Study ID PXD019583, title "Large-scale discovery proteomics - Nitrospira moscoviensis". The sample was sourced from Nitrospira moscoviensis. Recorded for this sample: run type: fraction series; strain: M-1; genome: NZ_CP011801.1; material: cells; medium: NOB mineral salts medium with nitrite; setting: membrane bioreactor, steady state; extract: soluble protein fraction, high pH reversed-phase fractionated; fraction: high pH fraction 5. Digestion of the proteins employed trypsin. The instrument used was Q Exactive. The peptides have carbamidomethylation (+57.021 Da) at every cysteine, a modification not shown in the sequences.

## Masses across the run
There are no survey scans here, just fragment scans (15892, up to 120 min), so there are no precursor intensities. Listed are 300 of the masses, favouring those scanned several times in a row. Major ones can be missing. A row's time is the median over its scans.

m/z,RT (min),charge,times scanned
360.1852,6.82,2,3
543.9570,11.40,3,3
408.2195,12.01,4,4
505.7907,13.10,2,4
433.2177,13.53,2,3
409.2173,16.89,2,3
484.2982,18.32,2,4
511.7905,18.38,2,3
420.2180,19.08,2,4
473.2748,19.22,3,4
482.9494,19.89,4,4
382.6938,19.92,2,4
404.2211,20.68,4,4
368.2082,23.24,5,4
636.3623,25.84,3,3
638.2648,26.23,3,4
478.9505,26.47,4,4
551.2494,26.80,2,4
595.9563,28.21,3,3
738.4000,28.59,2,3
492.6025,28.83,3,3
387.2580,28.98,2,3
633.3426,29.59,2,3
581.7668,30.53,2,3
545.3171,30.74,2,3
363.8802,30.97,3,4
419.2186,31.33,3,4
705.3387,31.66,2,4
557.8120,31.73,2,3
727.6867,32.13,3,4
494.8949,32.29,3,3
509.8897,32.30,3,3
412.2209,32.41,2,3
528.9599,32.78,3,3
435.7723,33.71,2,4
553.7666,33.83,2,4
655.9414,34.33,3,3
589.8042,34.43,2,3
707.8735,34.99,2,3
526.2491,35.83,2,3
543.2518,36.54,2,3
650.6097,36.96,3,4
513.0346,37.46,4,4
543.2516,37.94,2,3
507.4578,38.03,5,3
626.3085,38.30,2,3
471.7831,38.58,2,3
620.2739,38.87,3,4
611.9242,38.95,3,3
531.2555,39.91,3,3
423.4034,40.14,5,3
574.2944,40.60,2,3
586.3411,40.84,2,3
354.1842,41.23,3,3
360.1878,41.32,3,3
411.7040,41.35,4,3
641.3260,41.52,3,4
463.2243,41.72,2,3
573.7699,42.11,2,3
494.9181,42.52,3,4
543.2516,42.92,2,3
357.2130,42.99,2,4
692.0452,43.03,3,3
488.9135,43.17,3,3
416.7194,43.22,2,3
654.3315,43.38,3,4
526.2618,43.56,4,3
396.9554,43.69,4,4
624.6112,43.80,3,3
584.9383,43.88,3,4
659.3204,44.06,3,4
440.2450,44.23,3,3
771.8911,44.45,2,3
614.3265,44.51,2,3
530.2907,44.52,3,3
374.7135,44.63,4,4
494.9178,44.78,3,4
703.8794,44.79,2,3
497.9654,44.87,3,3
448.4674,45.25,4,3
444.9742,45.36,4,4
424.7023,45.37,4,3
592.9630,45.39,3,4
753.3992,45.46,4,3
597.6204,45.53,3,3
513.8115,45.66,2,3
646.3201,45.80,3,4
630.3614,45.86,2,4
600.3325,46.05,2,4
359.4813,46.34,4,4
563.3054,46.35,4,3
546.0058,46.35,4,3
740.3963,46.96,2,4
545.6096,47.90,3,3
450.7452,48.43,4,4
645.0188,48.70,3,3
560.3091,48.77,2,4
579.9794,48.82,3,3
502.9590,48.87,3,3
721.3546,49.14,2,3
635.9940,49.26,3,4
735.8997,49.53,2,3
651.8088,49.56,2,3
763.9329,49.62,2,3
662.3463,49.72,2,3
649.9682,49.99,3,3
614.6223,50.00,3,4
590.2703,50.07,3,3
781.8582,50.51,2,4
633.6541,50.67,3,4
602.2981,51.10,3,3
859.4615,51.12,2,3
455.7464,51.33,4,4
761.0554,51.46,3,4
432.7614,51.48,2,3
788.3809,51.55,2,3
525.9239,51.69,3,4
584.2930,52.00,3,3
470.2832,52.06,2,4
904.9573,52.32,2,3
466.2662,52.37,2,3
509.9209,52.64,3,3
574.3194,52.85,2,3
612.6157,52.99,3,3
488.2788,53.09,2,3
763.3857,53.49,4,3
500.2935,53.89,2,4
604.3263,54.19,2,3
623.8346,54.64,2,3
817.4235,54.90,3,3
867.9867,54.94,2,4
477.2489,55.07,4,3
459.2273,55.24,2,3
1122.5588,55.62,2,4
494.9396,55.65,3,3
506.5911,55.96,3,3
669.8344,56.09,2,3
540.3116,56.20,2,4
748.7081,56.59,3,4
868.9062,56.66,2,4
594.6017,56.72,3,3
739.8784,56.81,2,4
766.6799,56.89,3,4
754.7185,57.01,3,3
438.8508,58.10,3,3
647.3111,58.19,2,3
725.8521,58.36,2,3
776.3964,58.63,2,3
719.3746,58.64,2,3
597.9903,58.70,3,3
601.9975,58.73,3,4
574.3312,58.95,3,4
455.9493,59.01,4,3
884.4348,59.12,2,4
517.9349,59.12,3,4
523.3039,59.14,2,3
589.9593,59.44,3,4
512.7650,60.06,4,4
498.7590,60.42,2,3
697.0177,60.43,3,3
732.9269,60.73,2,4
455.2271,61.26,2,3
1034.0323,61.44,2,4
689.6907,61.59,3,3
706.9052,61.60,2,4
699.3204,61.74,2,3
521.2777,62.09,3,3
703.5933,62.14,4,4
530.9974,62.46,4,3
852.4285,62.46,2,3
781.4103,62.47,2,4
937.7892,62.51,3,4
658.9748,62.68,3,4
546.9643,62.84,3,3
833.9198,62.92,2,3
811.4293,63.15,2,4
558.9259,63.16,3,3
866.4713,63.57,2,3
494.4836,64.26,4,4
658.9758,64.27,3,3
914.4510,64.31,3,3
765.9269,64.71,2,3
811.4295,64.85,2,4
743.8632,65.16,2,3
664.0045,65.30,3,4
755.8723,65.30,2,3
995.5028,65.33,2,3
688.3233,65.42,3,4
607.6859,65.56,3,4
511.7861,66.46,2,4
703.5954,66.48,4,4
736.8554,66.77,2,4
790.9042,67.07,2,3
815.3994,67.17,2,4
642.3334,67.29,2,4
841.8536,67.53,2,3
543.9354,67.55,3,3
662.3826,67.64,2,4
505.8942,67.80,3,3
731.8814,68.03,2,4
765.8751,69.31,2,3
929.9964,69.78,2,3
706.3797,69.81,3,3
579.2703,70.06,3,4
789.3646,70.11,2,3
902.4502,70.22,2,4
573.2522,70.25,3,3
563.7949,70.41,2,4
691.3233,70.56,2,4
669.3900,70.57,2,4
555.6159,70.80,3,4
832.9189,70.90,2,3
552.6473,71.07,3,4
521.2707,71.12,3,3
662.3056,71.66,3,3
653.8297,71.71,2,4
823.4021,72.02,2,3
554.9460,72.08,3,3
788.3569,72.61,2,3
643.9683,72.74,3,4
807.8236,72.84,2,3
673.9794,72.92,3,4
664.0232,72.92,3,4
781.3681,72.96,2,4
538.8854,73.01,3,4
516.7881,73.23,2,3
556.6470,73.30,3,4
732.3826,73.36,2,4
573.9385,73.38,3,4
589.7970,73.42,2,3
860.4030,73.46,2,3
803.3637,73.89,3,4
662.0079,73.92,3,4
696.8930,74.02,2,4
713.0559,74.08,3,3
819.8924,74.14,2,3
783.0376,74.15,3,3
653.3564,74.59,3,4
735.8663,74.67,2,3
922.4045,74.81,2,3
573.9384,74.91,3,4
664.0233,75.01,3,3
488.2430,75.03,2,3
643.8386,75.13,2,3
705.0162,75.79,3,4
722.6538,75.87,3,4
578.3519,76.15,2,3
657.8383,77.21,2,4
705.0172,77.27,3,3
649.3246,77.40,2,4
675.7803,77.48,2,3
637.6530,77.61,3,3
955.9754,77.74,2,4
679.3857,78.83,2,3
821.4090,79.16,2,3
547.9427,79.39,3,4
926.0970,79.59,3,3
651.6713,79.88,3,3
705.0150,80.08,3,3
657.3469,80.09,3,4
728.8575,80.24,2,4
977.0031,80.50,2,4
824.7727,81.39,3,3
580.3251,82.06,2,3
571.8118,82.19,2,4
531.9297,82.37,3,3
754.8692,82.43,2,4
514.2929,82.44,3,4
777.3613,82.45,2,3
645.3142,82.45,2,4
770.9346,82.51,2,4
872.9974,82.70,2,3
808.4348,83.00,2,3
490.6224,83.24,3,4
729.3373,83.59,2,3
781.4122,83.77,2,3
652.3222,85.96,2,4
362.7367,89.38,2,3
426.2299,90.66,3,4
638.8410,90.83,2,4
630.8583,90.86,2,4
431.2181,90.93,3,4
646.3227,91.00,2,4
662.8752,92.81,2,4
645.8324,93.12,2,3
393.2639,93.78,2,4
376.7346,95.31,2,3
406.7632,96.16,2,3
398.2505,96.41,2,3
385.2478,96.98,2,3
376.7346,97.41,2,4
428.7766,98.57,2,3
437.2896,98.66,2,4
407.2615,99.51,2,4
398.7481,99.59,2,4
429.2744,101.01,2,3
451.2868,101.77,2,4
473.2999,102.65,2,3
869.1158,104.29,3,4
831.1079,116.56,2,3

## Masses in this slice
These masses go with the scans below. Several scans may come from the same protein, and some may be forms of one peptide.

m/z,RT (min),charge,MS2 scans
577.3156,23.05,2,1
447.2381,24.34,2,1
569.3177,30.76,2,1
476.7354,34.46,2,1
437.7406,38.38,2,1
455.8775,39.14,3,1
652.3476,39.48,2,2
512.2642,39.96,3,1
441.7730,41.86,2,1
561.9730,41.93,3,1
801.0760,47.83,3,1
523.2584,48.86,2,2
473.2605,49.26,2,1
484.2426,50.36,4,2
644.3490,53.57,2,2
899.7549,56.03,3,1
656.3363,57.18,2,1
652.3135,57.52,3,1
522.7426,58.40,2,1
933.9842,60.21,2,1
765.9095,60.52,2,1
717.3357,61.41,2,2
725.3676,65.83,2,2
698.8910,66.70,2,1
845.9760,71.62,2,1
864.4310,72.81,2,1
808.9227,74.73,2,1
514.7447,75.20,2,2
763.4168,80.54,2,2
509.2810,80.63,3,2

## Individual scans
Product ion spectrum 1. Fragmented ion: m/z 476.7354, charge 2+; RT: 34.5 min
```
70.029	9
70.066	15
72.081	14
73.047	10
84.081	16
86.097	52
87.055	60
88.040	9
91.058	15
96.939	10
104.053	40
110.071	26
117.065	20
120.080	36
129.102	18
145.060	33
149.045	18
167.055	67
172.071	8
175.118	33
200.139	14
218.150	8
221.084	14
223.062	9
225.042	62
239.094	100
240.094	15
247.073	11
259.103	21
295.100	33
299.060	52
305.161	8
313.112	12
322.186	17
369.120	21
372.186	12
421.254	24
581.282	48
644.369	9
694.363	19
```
Peak identities: 175.118: y1, 322.186: y2, 421.254: y3, 581.282: y4, 694.363: y5, 145.060: b2, 259.103: b3, 372.186: b4, 305.161: y2-NH3, 117.065: a2, 72.081: V immonium, 86.097: L/I immonium, 87.055: N immonium, 120.080: F immonium
Proposed peptides:
- SGNLCVFR: very high, 99%
Protein: Gamma-glutamyl phosphate reductase (proA, A0A0K2GAX5)

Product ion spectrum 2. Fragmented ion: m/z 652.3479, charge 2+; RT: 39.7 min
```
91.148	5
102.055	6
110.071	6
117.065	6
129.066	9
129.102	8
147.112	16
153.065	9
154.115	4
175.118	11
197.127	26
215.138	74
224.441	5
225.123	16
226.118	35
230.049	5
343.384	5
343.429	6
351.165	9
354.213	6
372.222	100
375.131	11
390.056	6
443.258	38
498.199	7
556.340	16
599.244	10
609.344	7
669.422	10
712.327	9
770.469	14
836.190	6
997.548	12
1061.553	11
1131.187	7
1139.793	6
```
Peak identities: 147.112: y1, 372.222: y3, 443.258: y4, 556.340: y5, 669.422: y6, 770.469: y7, 1061.553: y10, 129.102: y1-H2O, 354.213: y3-H2O, 225.123: b2-H2O, 102.055: a1, 215.138: a2, 226.118: int(PQ)
Proposed peptides:
- EIGSM[Oxidation]TILAPQK: very high, 99%
Protein: Probable cytosol aminopeptidase (pepA, A0A0K2G6Y2)

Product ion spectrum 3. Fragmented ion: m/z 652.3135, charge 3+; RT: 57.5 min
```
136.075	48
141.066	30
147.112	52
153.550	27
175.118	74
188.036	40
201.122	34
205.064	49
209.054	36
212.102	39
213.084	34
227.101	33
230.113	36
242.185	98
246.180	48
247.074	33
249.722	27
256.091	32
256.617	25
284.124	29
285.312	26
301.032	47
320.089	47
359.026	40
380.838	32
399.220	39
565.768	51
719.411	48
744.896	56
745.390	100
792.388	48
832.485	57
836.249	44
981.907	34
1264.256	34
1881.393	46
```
Peak identities: 147.112: y1, 246.180: y2, 744.896: y12++, 205.064: b2, 320.089: b3, 141.066: b2-CH4SO, 256.091: b3-CH4SO
Proposed peptides:
- GM[Oxidation]DFPSREQFEQQIVK: high, 90%
Protein: HD/PDEase domain-containing protein (NITMOv2_3545, A0A0K2GH56)

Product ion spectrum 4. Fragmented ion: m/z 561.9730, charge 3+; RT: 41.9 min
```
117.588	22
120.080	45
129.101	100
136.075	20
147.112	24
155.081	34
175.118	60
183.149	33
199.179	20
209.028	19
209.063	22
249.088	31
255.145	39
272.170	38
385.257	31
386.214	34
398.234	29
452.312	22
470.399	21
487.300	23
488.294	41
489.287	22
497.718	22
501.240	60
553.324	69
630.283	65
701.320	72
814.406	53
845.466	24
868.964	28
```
Peak identities: 175.118: y1, 272.170: y2, 386.214: y3, 501.240: y4, 630.283: y5, 701.320: y6, 814.406: y7, 249.088: b2, 255.145: y2-NH3
Proposed peptides:
- M[Oxidation]TAVKPILLAEDNPR: very high, 99%
Protein: Signal transduction response regulator, receiver domain (NITMOv2_0154, A0A0K2G6V8)

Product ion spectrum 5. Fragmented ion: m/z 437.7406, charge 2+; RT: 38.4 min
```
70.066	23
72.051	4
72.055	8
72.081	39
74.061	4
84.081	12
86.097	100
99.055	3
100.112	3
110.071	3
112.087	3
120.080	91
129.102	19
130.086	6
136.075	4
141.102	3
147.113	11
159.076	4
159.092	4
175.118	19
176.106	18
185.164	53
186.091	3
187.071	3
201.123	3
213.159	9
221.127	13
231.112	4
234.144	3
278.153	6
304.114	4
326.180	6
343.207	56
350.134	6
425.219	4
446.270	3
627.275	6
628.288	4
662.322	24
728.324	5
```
Peak identities: 175.118: y1, 343.207: y3, 662.322: y6, 213.159: b2, 326.180: y3-NH3, 185.164: a2, 70.066: P immonium, 72.081: V immonium, 86.097: L/I immonium, 112.087: R-NH3 immonium, 120.080: F immonium
Proposed peptides:
- LVGFDPAR: moderate, 70%
Protein: Putative HAD-like hydrolase, purine nucleotidase (NITMOv2_4584, A0A0K2GK28), if the peptide is right

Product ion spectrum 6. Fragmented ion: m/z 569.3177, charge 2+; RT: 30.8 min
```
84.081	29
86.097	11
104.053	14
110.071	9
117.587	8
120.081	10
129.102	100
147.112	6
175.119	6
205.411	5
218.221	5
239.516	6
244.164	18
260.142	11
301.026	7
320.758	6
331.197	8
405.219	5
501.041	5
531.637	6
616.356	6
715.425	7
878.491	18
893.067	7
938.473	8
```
Peak identities: 147.112: y1, 244.164: y2, 331.197: y3, 616.356: y6, 715.425: y7, 878.491: y8, 260.142: b2, 129.102: y1-H2O, 84.081: K-NH3 immonium, 86.097: L/I immonium, 104.053: M immonium
Proposed peptides:
- MKYVTLASPK: very high, 99%
Protein: DUF1844 domain-containing protein (NITMOv2_1111, A0A0K2GAC3)

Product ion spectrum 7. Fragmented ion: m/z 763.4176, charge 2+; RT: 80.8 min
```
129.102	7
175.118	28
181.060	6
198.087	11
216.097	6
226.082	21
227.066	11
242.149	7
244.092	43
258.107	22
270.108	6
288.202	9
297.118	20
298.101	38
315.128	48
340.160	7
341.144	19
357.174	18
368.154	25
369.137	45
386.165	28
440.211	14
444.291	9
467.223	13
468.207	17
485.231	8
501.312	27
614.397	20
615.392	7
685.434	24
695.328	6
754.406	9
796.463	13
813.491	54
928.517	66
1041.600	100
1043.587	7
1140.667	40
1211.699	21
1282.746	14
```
Peak identities: 175.118: y1, 288.202: y2, 444.291: y4, 501.312: y5, 614.397: y6, 685.434: y7, 813.491: y8, 928.517: y9, 1041.600: y10, 1140.667: y11, 1211.699: y12, 1282.746: y13, 244.092: b2, 315.128: b3, 386.165: b4, 485.231: b5, 796.463: y8-NH3, 226.082: b2-H2O, 227.066: b2-NH3, 297.118: b3-H2O, 298.101: b3-NH3, 368.154: b4-H2O, 369.137: b4-NH3, 467.223: b5-H2O, 468.207: b5-NH3, 695.328: b7-H2O, 216.097: a2, 754.406: precursor-H2O++, 242.149: int(AAV), 258.107: int(DAA), 357.174: int(LDQ)
Proposed peptides:
- QDAAVLDQALGGVLR: very high, 99%
Protein: Probable cytosol aminopeptidase (pepA, A0A0K2G6Y2)

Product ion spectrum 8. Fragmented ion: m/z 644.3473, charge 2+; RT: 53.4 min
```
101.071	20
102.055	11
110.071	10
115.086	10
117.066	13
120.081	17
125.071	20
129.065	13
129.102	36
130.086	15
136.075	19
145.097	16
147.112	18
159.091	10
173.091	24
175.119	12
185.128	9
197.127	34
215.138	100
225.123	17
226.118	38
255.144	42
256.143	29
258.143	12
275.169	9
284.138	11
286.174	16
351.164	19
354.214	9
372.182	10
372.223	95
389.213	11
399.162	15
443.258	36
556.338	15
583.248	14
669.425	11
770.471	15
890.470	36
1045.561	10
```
Relative to scan 2, the neutral mass is about 16.00 Da lighter. Shared peaks include scan 2's y1, y3, y4, y5, y6 and y7. Moved by the same mass: scan 2's y10 to 1045.561.
Peak identities: 147.112: y1, 275.169: y2, 372.223: y3, 443.258: y4, 556.338: y5, 669.425: y6, 770.471: y7, 1045.561: y10, 129.102: y1-H2O, 130.086: y1-NH3, 258.143: y2-NH3, 354.214: y3-H2O, 225.123: b2-H2O, 102.055: a1, 215.138: a2, 185.128: int(LA), 226.118: int(PQ), 101.071: Q immonium
Proposed peptides:
- EIGSMTILAPQK: very high, 99%
Protein: Probable cytosol aminopeptidase (pepA, A0A0K2G6Y2)

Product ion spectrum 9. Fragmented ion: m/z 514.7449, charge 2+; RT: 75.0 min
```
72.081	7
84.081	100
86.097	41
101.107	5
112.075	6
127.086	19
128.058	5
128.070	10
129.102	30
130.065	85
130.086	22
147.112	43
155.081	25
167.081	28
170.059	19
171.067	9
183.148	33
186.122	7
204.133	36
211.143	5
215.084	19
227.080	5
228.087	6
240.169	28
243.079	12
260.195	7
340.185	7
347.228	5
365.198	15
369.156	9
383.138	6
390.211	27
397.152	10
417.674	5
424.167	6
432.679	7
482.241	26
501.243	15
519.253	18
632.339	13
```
Peak identities: 147.112: y1, 204.133: y2, 390.211: y3, 519.253: y4, 632.339: y5, 365.198: y6++, 243.079: b2, 397.152: b4, 129.102: y1-H2O, 130.086: y1-NH3, 186.122: y2-H2O, 501.243: y4-H2O, 215.084: a2, 369.156: a4, 340.185: int(PIE), 84.081: K-NH3 immonium, 86.097: L/I immonium, 101.107: K immonium
Proposed peptides:
- [Gln->pyro-Glu]-QMGPIEWGK: very high, 99%
Protein: Cytochrome ubiquinol oxidase subunit I (NITMOv2_3643, A0A0K2GGF2)

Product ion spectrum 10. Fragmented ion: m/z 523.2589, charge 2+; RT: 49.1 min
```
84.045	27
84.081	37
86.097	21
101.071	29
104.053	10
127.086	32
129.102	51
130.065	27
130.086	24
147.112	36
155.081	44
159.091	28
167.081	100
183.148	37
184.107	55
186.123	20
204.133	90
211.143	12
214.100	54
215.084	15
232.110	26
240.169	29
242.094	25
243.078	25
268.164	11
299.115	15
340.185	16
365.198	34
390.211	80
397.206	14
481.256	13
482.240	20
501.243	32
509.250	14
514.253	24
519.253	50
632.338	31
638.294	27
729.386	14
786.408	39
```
Against scan 9, this peptide measures about 17.03 Da heavier. The peaks in common include scan 9's y1, y2, y3, y4, y5 and y6++.
Peak identities: 147.112: y1, 204.133: y2, 390.211: y3, 519.253: y4, 632.338: y5, 729.386: y6, 365.198: y6++, 786.408: y7, 129.102: y1-H2O, 130.086: y1-NH3, 186.123: y2-H2O, 501.243: y4-H2O, 242.094: b2-H2O, 243.078: b2-NH3, 299.115: b3-H2O, 509.250: b5-H2O, 638.294: b6-H2O, 101.071: a1, 232.110: a2, 514.253: precursor-H2O++, 127.086: int(GP-CO), 155.081: int(GP), 183.148: int(PI-CO), 211.143: int(PI), 268.164: int(GPI), 340.185: int(PIE), 397.206: int(GPIE), 84.045: E-H2O immonium, 84.081: K-NH3 immonium, 86.097: L/I immonium, 104.053: M immonium, 159.091: W immonium
Proposed peptides:
- QMGPIEWGK: very high, 99%
Protein: Cytochrome ubiquinol oxidase subunit I (NITMOv2_3643, A0A0K2GGF2)

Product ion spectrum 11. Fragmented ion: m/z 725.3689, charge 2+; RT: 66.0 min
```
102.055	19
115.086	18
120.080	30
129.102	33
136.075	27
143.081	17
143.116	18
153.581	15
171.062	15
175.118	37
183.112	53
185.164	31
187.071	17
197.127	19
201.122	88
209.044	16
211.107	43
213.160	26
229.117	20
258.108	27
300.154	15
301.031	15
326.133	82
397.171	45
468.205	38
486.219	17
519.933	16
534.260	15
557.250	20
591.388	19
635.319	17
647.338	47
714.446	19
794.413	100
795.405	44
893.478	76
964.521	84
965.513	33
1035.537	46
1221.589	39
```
Peak identities: 175.118: y1, 534.260: y5, 647.338: y6, 794.413: y7, 893.478: y8, 964.521: y9, 1035.537: y10, 229.117: b2, 486.219: b5, 557.250: b6, 211.107: b2-H2O, 326.133: b3-H2O, 397.171: b4-H2O, 468.205: b5-H2O, 102.055: a1, 201.122: a2, 115.086: int(AA-CO), 143.081: int(AA), 187.071: int(DA), 258.108: int(DAA), 120.080: F immonium
Proposed peptides:
- EVDAAAVFINASSR: very high, 99%
Protein: Gamma-glutamyl phosphate reductase (proA, A0A0K2GAX5)

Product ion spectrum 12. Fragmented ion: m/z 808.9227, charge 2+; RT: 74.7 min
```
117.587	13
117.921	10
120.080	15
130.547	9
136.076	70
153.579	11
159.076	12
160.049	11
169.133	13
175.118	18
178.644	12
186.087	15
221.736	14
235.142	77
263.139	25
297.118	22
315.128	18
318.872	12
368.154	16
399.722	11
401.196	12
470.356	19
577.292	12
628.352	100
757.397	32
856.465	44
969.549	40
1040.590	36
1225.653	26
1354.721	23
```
Peak identities: 175.118: y1, 628.352: y5, 757.397: y6, 856.465: y7, 969.549: y8, 1040.590: y9, 1225.653: y11, 1354.721: y12, 263.139: b2, 235.142: a2, 186.087: int(GQ), 297.118: int(EGQ-H2O), 315.128: int(EGQ), 136.076: Y immonium
Proposed peptides:
- YVEGQALVEPGLWR: very high, 99%
Protein: Phosphoenolpyruvate synthase (ppsA, A0A0K2G7D9)

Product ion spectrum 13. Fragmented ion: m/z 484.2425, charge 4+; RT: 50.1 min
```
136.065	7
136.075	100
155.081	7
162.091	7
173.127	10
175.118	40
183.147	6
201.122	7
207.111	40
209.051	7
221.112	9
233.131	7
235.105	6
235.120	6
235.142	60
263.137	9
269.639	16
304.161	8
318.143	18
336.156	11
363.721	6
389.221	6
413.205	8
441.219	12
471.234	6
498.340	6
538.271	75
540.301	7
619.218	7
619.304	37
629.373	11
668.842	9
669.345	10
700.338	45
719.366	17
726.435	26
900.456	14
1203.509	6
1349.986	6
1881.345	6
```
Peak identities: 175.118: y1, 304.161: y2, 441.219: y3, 221.112: y3++, 538.271: y4, 269.639: y4++, 619.304: y10++, 413.205: y10+++, 668.842: y11++, 719.366: y12++, 263.137: b2, 318.143: y5-H2O++, 235.142: a2, 173.127: int(TV-CO), 201.122: int(TV), 207.111: int(SF-CO), 235.105: int(SF), 235.120: int(PH), 336.156: int(SFT), 700.338: int(PYARPD), 136.075: Y immonium, 669.345: y11++ iso1
Proposed peptides:
- YVSFTVPYARPDPHER: very high, 99%
Protein: HD/PDEase domain-containing protein (NITMOv2_3545, A0A0K2GH56)

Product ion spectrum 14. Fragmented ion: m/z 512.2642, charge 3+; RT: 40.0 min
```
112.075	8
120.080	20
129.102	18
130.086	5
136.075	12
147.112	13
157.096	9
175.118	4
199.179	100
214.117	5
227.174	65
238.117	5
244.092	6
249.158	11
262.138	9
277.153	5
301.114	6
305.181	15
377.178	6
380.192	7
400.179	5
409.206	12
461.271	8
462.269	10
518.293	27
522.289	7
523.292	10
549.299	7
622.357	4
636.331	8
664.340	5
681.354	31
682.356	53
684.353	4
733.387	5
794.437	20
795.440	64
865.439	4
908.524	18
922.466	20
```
Peak identities: 175.118: y1, 462.269: y4, 549.299: y5, 636.331: y6, 380.192: b3, 120.080: F immonium
Proposed peptides:
- EIHVATFTSSSTVR: high, 90%
Protein: uroporphyrinogen-III C-methyltransferase (hemD, A0A0K2GBE6)

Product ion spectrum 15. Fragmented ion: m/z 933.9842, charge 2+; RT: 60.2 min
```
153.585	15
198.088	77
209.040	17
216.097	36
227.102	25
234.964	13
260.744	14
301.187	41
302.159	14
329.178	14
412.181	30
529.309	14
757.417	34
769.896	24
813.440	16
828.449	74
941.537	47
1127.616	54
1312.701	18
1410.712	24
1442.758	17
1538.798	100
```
Peak identities: 529.309: y4, 757.417: y6, 828.449: y7, 941.537: y8, 1127.616: y9, 1312.701: y11, 1538.798: y13, 769.896: y13++, 216.097: b3, 329.178: b4, 198.088: b3-H2O, 301.187: a4, 227.102: int(PE), 412.181: int(PENA)
Proposed peptides:
- ASGLPENAWIAVERPEK: very high, 99%
Protein: Gamma-glutamyl phosphate reductase (proA, A0A0K2GAX5)

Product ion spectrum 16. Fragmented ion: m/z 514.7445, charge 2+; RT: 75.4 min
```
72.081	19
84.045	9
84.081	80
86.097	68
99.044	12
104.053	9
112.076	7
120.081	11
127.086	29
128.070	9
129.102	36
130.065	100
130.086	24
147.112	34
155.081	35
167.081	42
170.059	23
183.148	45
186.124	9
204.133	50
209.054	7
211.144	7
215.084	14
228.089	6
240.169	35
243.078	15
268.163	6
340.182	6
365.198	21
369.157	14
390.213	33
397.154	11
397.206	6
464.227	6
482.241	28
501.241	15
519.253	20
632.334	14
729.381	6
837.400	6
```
The same precursor as scan 9 and at about the same time. The peaks in common include that scan's b2, b4, y1, y2, y3, y4, y5 and y6++.
Peak identities: 147.112: y1, 204.133: y2, 390.213: y3, 519.253: y4, 632.334: y5, 729.381: y6, 365.198: y6++, 243.078: b2, 397.154: b4, 129.102: y1-H2O, 130.086: y1-NH3, 186.124: y2-H2O, 501.241: y4-H2O, 84.045: a1, 215.084: a2, 369.157: a4, 268.163: int(GPI), 340.182: int(PIE), 397.206: int(GPIE), 84.081: K-NH3 immonium, 86.097: L/I immonium, 104.053: M immonium
Proposed peptides:
- [Gln->pyro-Glu]-QMGPIEWGK: very high, 99%
Protein: Cytochrome ubiquinol oxidase subunit I (NITMOv2_3643, A0A0K2GGF2)

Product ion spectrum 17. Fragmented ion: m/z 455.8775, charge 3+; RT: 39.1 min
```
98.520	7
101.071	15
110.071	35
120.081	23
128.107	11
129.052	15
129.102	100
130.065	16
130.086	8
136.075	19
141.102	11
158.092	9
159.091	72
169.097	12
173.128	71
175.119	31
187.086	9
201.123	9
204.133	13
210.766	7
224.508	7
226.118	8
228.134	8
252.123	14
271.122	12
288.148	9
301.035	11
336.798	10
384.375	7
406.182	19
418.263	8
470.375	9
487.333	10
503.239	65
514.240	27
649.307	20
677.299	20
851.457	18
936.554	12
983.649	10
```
Peak identities: 175.119: y1, 406.182: y3, 503.239: y4, 252.123: y4++, 288.148: b2, 514.240: b4, 677.299: b5, 158.092: y1-NH3, 271.122: b2-NH3, 649.307: a5, 136.075: Y immonium, 159.091: W immonium
Proposed peptides:
- MRPEYWPACR: very high, 99%
Protein: Putative HAD-like hydrolase, purine nucleotidase (NITMOv2_4584, A0A0K2GK28)

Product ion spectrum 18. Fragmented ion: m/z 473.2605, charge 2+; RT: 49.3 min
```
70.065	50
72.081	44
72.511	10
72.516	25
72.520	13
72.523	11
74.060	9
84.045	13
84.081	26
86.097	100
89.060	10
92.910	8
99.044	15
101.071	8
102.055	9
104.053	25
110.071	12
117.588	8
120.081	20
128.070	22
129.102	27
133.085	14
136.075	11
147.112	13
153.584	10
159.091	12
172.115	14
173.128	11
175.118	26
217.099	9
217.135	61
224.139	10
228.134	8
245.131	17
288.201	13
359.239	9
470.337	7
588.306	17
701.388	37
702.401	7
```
Peak identities: 175.118: y1, 288.201: y2, 359.239: y3, 588.306: y5, 701.388: y6, 245.131: b2, 217.135: a2, 86.097: L/I immonium, 104.053: M immonium
Proposed peptides:
- MLLNDALR: very high, 99%
Protein: Phosphoenolpyruvate synthase (ppsA, A0A0K2G7D9)

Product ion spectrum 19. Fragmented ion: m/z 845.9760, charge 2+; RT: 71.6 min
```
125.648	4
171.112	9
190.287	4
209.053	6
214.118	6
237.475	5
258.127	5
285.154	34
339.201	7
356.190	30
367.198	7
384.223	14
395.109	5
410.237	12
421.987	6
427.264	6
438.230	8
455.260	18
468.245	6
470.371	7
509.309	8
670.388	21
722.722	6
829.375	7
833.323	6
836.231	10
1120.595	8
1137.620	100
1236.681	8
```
Peak identities: 670.388: y6, 1137.620: y11, 1236.681: y12, 171.112: b2, 384.223: b4, 455.260: b5, 1120.595: y11-NH3, 367.198: b4-NH3, 438.230: b5-NH3, 427.264: a5, 214.118: int(VN), 285.154: int(AVN), 339.201: int(PGLA), 356.190: int(AVNA), 468.245: int(PGLAE)
Proposed peptides:
- VAVNAVPGLAEPLVEGR: high, 90%
Protein: Phosphoenolpyruvate synthase (ppsA, A0A0K2G7D9)

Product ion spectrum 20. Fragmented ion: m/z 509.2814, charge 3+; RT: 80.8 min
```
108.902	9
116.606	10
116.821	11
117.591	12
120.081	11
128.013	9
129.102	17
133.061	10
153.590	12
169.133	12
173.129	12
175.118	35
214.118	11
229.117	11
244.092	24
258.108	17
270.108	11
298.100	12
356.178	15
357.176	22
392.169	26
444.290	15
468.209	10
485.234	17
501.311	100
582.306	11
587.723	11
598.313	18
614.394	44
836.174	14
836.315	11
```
The same neutral mass as scan 7, at another charge and at about the same time. The peaks in common include scan 7's b2, b5, y1, y4, y5 and y6.
Peak identities: 175.118: y1, 444.290: y4, 501.311: y5, 614.394: y6, 244.092: b2, 485.234: b5, 598.313: b6, 298.100: b3-NH3, 468.209: b5-NH3, 214.118: int(GGV), 229.117: int(LD), 258.108: int(DAA), 357.176: int(LDQ)
Proposed peptides:
- QDAAVLDQALGGVLR: very high, 99%
Protein: Probable cytosol aminopeptidase (pepA, A0A0K2G6Y2)

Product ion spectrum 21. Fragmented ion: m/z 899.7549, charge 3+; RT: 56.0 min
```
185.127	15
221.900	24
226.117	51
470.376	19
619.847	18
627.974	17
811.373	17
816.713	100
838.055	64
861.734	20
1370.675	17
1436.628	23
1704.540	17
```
Peak identities: nothing assigned
Proposed peptides: unknown

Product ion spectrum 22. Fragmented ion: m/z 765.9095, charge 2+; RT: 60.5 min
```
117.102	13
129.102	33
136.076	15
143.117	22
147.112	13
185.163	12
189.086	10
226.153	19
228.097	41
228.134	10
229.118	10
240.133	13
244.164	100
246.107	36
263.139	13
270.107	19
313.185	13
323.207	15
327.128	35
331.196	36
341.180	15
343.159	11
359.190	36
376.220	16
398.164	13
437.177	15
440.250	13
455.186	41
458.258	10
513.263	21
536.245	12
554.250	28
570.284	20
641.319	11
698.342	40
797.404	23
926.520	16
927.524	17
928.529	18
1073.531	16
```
Peak identities: 147.112: y1, 244.164: y2, 513.263: y5, 570.284: y6, 641.319: y7, 698.342: y8, 797.404: y9, 189.086: b2, 246.107: b3, 359.190: b4, 458.258: b5, 129.102: y1-H2O, 226.153: y2-H2O, 228.097: b3-H2O, 341.180: b4-H2O, 440.250: b5-H2O, 331.196: a4, 228.134: int(VGA), 263.139: int(VY), 270.107: int(PGD), 327.128: int(GPGD), 376.220: int(IVY), 136.076: Y immonium
Proposed peptides:
- STGIVYLVGAGPGDPK: very high, 98%
Protein: uroporphyrinogen-III C-methyltransferase (hemD, A0A0K2GBE6)

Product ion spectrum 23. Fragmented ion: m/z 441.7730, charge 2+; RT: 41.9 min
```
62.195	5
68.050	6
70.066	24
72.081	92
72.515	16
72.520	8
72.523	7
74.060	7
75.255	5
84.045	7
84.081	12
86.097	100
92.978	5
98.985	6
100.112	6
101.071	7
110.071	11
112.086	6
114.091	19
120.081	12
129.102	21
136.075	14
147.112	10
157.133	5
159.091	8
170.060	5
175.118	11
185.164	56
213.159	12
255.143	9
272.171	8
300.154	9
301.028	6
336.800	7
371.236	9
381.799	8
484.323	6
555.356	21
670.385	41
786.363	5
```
Peak identities: 175.118: y1, 272.171: y2, 371.236: y3, 484.323: y4, 555.356: y5, 670.385: y6, 213.159: b2, 255.143: y2-NH3, 185.164: a2, 300.154: int(LDA), 70.066: P immonium, 72.081: V immonium, 86.097: L/I immonium, 112.086: R-NH3 immonium
Proposed peptides:
- VLDAIVPR: very high, 99%
Protein: Gamma-glutamyl phosphate reductase (proA, A0A0K2GAX5)

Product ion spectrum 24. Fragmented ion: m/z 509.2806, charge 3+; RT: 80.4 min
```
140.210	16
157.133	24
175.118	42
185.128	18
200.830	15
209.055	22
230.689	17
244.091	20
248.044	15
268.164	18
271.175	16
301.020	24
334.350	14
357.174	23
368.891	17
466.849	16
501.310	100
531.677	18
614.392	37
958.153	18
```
Same neutral mass as scan 7, in a different charge state and at about the same time. Recurring here: scan 7's b2, y1, y5 and y6.
Peak identities: 175.118: y1, 501.310: y5, 614.392: y6, 244.091: b2, 271.175: y2-NH3, 157.133: int(AL-CO), 185.128: int(AL), 357.174: int(LDQ)
Proposed peptides:
- QDAAVLDQALGGVLR: high, 90%
Protein: Probable cytosol aminopeptidase (pepA, A0A0K2G6Y2)

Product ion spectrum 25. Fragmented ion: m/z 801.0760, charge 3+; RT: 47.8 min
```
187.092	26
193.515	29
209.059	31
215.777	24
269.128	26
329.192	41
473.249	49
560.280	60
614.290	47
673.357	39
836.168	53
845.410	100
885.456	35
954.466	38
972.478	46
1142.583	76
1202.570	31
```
Peak identities: nothing assigned
Proposed peptides: unidentified

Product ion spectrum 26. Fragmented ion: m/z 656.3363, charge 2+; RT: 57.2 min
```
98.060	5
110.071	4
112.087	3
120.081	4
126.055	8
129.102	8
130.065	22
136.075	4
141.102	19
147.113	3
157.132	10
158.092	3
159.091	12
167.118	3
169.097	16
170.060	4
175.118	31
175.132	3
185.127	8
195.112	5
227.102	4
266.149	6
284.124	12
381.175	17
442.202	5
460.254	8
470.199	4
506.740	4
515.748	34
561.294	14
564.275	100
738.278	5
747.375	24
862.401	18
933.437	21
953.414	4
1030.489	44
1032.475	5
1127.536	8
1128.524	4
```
Peak identities: 175.118: y1, 460.254: y4, 561.294: y5, 747.375: y6, 862.401: y7, 933.437: y8, 1030.489: y9, 515.748: y9++, 1127.536: y10, 564.275: y10++, 185.127: b2, 158.092: y1-NH3, 506.740: y9-H2O++, 167.118: b2-H2O, 157.132: a2, 141.102: int(AP-CO), 169.097: int(AP), 195.112: int(PP), 266.149: int(APP), 284.124: int(PAD), 381.175: int(PPAD), 470.199: int(PADW), 112.087: R-NH3 immonium, 159.091: W immonium
Proposed peptides:
- IAPPADWTAVDR: very high, 99%
Protein: uroporphyrinogen-III C-methyltransferase (hemD, A0A0K2GBE6)

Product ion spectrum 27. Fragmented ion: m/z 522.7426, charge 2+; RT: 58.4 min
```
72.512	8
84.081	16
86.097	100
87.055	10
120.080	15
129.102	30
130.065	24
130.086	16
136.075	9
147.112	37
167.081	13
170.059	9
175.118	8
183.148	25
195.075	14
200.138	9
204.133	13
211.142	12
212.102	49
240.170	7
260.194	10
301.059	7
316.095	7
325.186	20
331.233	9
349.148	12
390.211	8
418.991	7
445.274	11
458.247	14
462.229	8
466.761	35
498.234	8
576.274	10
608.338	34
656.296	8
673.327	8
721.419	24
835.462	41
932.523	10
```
Compared with scan 9, the neutral mass is about 16.00 Da heavier. Recurring here: scan 9's y1, y2 and y3.
Peak identities: 147.112: y1, 204.133: y2, 390.211: y3, 316.095: b3, 129.102: y1-H2O, 130.086: y1-NH3, 195.075: b2-CH4SO, 349.148: b4-CH4SO, 84.081: K-NH3 immonium, 86.097: L/I immonium
Proposed peptides:
- [Gln->pyro-Glu]-QM[Oxidation]GPIEWGK: very high, 99%
Protein: Cytochrome ubiquinol oxidase subunit I (NITMOv2_3643, A0A0K2GGF2)
Apparently also in the isolation window: LPNIYNALK (2+, m/z 523.30): 211.142: b2, 260.194: y2, 325.186: b3, 331.233: y3, 445.274: y4, 608.338: y5, 835.462: y7, 932.523: y8

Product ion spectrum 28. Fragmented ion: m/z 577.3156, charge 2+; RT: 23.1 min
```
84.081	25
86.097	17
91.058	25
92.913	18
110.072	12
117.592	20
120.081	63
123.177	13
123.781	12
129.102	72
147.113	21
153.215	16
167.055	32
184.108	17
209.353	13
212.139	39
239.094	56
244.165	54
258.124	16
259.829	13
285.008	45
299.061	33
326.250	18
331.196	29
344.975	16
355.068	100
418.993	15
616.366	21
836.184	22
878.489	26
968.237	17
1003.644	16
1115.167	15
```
Relative to scan 6, this peptide measures about 16.00 Da heavier. Shared peaks include that scan's y1, y2, y3, y6 and y8.
Peak identities: 147.113: y1, 244.165: y2, 331.196: y3, 616.366: y6, 878.489: y8, 129.102: y1-H2O, 212.139: b2-CH4SO, 258.124: b2-H2O, 84.081: K-NH3 immonium, 86.097: L/I immonium
Proposed peptides:
- M[Oxidation]KYVTLASPK: very high, 99%
Protein: DUF1844 domain-containing protein (NITMOv2_1111, A0A0K2GAC3)

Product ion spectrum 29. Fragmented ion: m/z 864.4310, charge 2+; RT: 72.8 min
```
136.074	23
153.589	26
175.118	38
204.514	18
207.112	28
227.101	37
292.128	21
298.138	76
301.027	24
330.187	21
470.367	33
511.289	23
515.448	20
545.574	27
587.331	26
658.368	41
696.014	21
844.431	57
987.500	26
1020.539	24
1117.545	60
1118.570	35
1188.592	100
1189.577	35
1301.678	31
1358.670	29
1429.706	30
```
Peak identities: 175.118: y1, 587.331: y5, 658.368: y6, 844.431: y8, 1117.545: y10, 1188.592: y11, 1301.678: y12, 1358.670: y13, 1429.706: y14, 298.138: b3, 227.101: int(PE)
Proposed peptides:
- APEAGIACLGEAPALMR picked at isotope +1: very high, 99%
Protein: VWFA domain-containing protein (NITMOv2_4068, A0A0K2GIM2)

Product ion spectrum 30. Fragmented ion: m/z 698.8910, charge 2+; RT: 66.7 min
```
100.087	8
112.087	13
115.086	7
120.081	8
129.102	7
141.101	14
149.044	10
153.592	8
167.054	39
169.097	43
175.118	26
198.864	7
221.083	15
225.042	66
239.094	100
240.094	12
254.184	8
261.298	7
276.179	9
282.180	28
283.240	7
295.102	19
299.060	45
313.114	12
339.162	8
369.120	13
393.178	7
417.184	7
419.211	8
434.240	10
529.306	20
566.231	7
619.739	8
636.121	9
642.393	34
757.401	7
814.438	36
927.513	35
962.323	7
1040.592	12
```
Peak identities: 175.118: y1, 529.306: y5, 642.393: y6, 757.401: y7, 814.438: y8, 927.513: y9, 1040.592: y10, 339.162: b4-H2O, 282.180: int(PAI), 112.087: R-NH3 immonium
Proposed peptides:
- TSPAILGDLPASVR: high, 90%
Protein: VWFA domain-containing protein (NITMOv2_4068, A0A0K2GIM2)

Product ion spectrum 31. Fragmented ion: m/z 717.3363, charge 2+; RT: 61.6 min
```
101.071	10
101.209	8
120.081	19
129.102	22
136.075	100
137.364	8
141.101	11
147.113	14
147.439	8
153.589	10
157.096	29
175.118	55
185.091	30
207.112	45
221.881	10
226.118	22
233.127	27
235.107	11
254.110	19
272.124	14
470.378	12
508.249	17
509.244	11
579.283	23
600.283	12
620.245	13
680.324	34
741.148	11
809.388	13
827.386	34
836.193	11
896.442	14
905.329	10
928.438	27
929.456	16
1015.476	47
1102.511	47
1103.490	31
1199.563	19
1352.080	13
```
Peak identities: 175.118: y1, 508.249: y4, 579.283: y5, 680.324: y6, 827.386: y7, 928.438: y8, 1015.476: y9, 1102.511: y10, 1199.563: y11, 600.283: y11++, 235.107: b2, 809.388: y7-H2O, 207.112: a2, 157.096: int(PS-CO), 185.091: int(PS), 254.110: int(PSS-H2O), 272.124: int(PSS), 120.081: F immonium, 136.075: Y immonium
Proposed peptides:
- YAPSSTFTAAFDR: very high, 99%
Protein: Phosphoenolpyruvate synthase (ppsA, A0A0K2G7D9)

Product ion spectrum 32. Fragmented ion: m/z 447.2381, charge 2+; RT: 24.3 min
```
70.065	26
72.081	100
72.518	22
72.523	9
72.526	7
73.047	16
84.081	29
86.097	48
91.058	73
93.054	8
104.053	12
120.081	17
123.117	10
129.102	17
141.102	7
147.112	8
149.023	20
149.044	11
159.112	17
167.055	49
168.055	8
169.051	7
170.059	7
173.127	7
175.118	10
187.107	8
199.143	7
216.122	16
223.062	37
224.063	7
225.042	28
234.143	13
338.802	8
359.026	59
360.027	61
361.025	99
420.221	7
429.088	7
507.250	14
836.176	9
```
Peak identities: 147.112: y1, 234.143: y2, 420.221: y3, 507.250: y4, 187.107: b2, 129.102: y1-H2O, 159.112: a2, 72.081: V immonium, 84.081: K-NH3 immonium
Proposed peptides:
- VSTVSWSK: very high, 99%
Protein: Cytochrome ubiquinol oxidase subunit I (NITMOv2_3643, A0A0K2GGF2)

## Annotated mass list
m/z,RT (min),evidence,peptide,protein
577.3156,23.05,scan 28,M[Oxidation]KYVTLASPK,DUF1844 domain-containing protein (A0A0K2GAC3)
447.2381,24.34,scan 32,VSTVSWSK,Cytochrome ubiquinol oxidase subunit I (A0A0K2GGF2)
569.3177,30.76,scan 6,MKYVTLASPK,DUF1844 domain-containing protein (A0A0K2GAC3)
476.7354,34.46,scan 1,SGNLCVFR,proA
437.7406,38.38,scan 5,LVGFDPAR (uncertain),"Putative HAD-like hydrolase, purine nucleotidase (A0A0K2GK28), if the peptide is right"
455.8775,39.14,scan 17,MRPEYWPACR,"Putative HAD-like hydrolase, purine nucleotidase (A0A0K2GK28)"
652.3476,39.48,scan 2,EIGSM[Oxidation]TILAPQK,pepA
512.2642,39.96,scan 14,EIHVATFTSSSTVR,hemD
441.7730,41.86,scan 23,VLDAIVPR,proA
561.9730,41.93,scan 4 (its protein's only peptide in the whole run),M[Oxidation]TAVKPILLAEDNPR,"Signal transduction response regulator, receiver domain (A0A0K2G6V8) (rests on one peptide)"
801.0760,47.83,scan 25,not assigned,-
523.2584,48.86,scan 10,QMGPIEWGK,Cytochrome ubiquinol oxidase subunit I (A0A0K2GGF2)
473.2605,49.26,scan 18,MLLNDALR,ppsA
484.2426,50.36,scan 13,YVSFTVPYARPDPHER,HD/PDEase domain-containing protein (A0A0K2GH56)
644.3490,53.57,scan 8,EIGSMTILAPQK,pepA
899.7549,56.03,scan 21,not assigned,-
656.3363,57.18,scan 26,IAPPADWTAVDR,hemD
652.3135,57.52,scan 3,GM[Oxidation]DFPSREQFEQQIVK,HD/PDEase domain-containing protein (A0A0K2GH56)
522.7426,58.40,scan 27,[Gln->pyro-Glu]-QM[Oxidation]GPIEWGK,Cytochrome ubiquinol oxidase subunit I (A0A0K2GGF2)
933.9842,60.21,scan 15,ASGLPENAWIAVERPEK,proA
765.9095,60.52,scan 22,STGIVYLVGAGPGDPK,hemD
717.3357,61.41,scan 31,YAPSSTFTAAFDR,ppsA
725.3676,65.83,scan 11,EVDAAAVFINASSR,proA
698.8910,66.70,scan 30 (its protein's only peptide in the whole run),TSPAILGDLPASVR,VWFA domain-containing protein (A0A0K2GIM2) (rests on one peptide)
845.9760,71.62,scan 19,VAVNAVPGLAEPLVEGR,ppsA
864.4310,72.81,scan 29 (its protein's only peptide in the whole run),APEAGIACLGEAPALMR picked at isotope +1,VWFA domain-containing protein (A0A0K2GIM2) (rests on one peptide)
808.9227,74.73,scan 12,YVEGQALVEPGLWR,ppsA
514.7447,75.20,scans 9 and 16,[Gln->pyro-Glu]-QMGPIEWGK,Cytochrome ubiquinol oxidase subunit I (A0A0K2GGF2)
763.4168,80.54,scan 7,QDAAVLDQALGGVLR,pepA
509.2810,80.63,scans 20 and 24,QDAAVLDQALGGVLR,pepA

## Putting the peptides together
- Scans 1, 11, 15 and 23: 4 peptides of Gamma-glutamyl phosphate reductase (proA, A0A0K2GAX5). These scans cover residues 151-158, 180-196, 208-215 and 378-391 of its 454 residues.
- Scans 2, 7, 8, 20 and 24: 2 peptides of Probable cytosol aminopeptidase (pepA, A0A0K2G6Y2). These scans cover residues 34-48 and 155-166 of its 502 residues.
- Scans 3 and 13: 2 peptides of HD/PDEase domain-containing protein (NITMOv2_3545, A0A0K2GH56). These scans cover residues 24-39 and 364-379 of its 472 residues.
- Scans 9, 10, 16, 27 and 32: 2 peptides of Cytochrome ubiquinol oxidase subunit I (NITMOv2_3643, A0A0K2GGF2). These scans cover residues 453-460 and 523-531 of its 634 residues.
- Scans 12, 18, 19 and 31: 4 peptides of Phosphoenolpyruvate synthase (ppsA, A0A0K2G7D9). These scans cover residues 49-62, 202-218, 517-524 and 568-580 of its 876 residues.
- Scans 14, 22 and 26: 3 peptides of uroporphyrinogen-III C-methyltransferase (hemD, A0A0K2GBE6). These scans cover residues 6-21, 292-303 and 437-450 of its 521 residues.
- Scans 29 and 30: 2 peptides of VWFA domain-containing protein (NITMOv2_4068, A0A0K2GIM2). These scans cover residues 219-232 and 246-262 of its 1006 residues.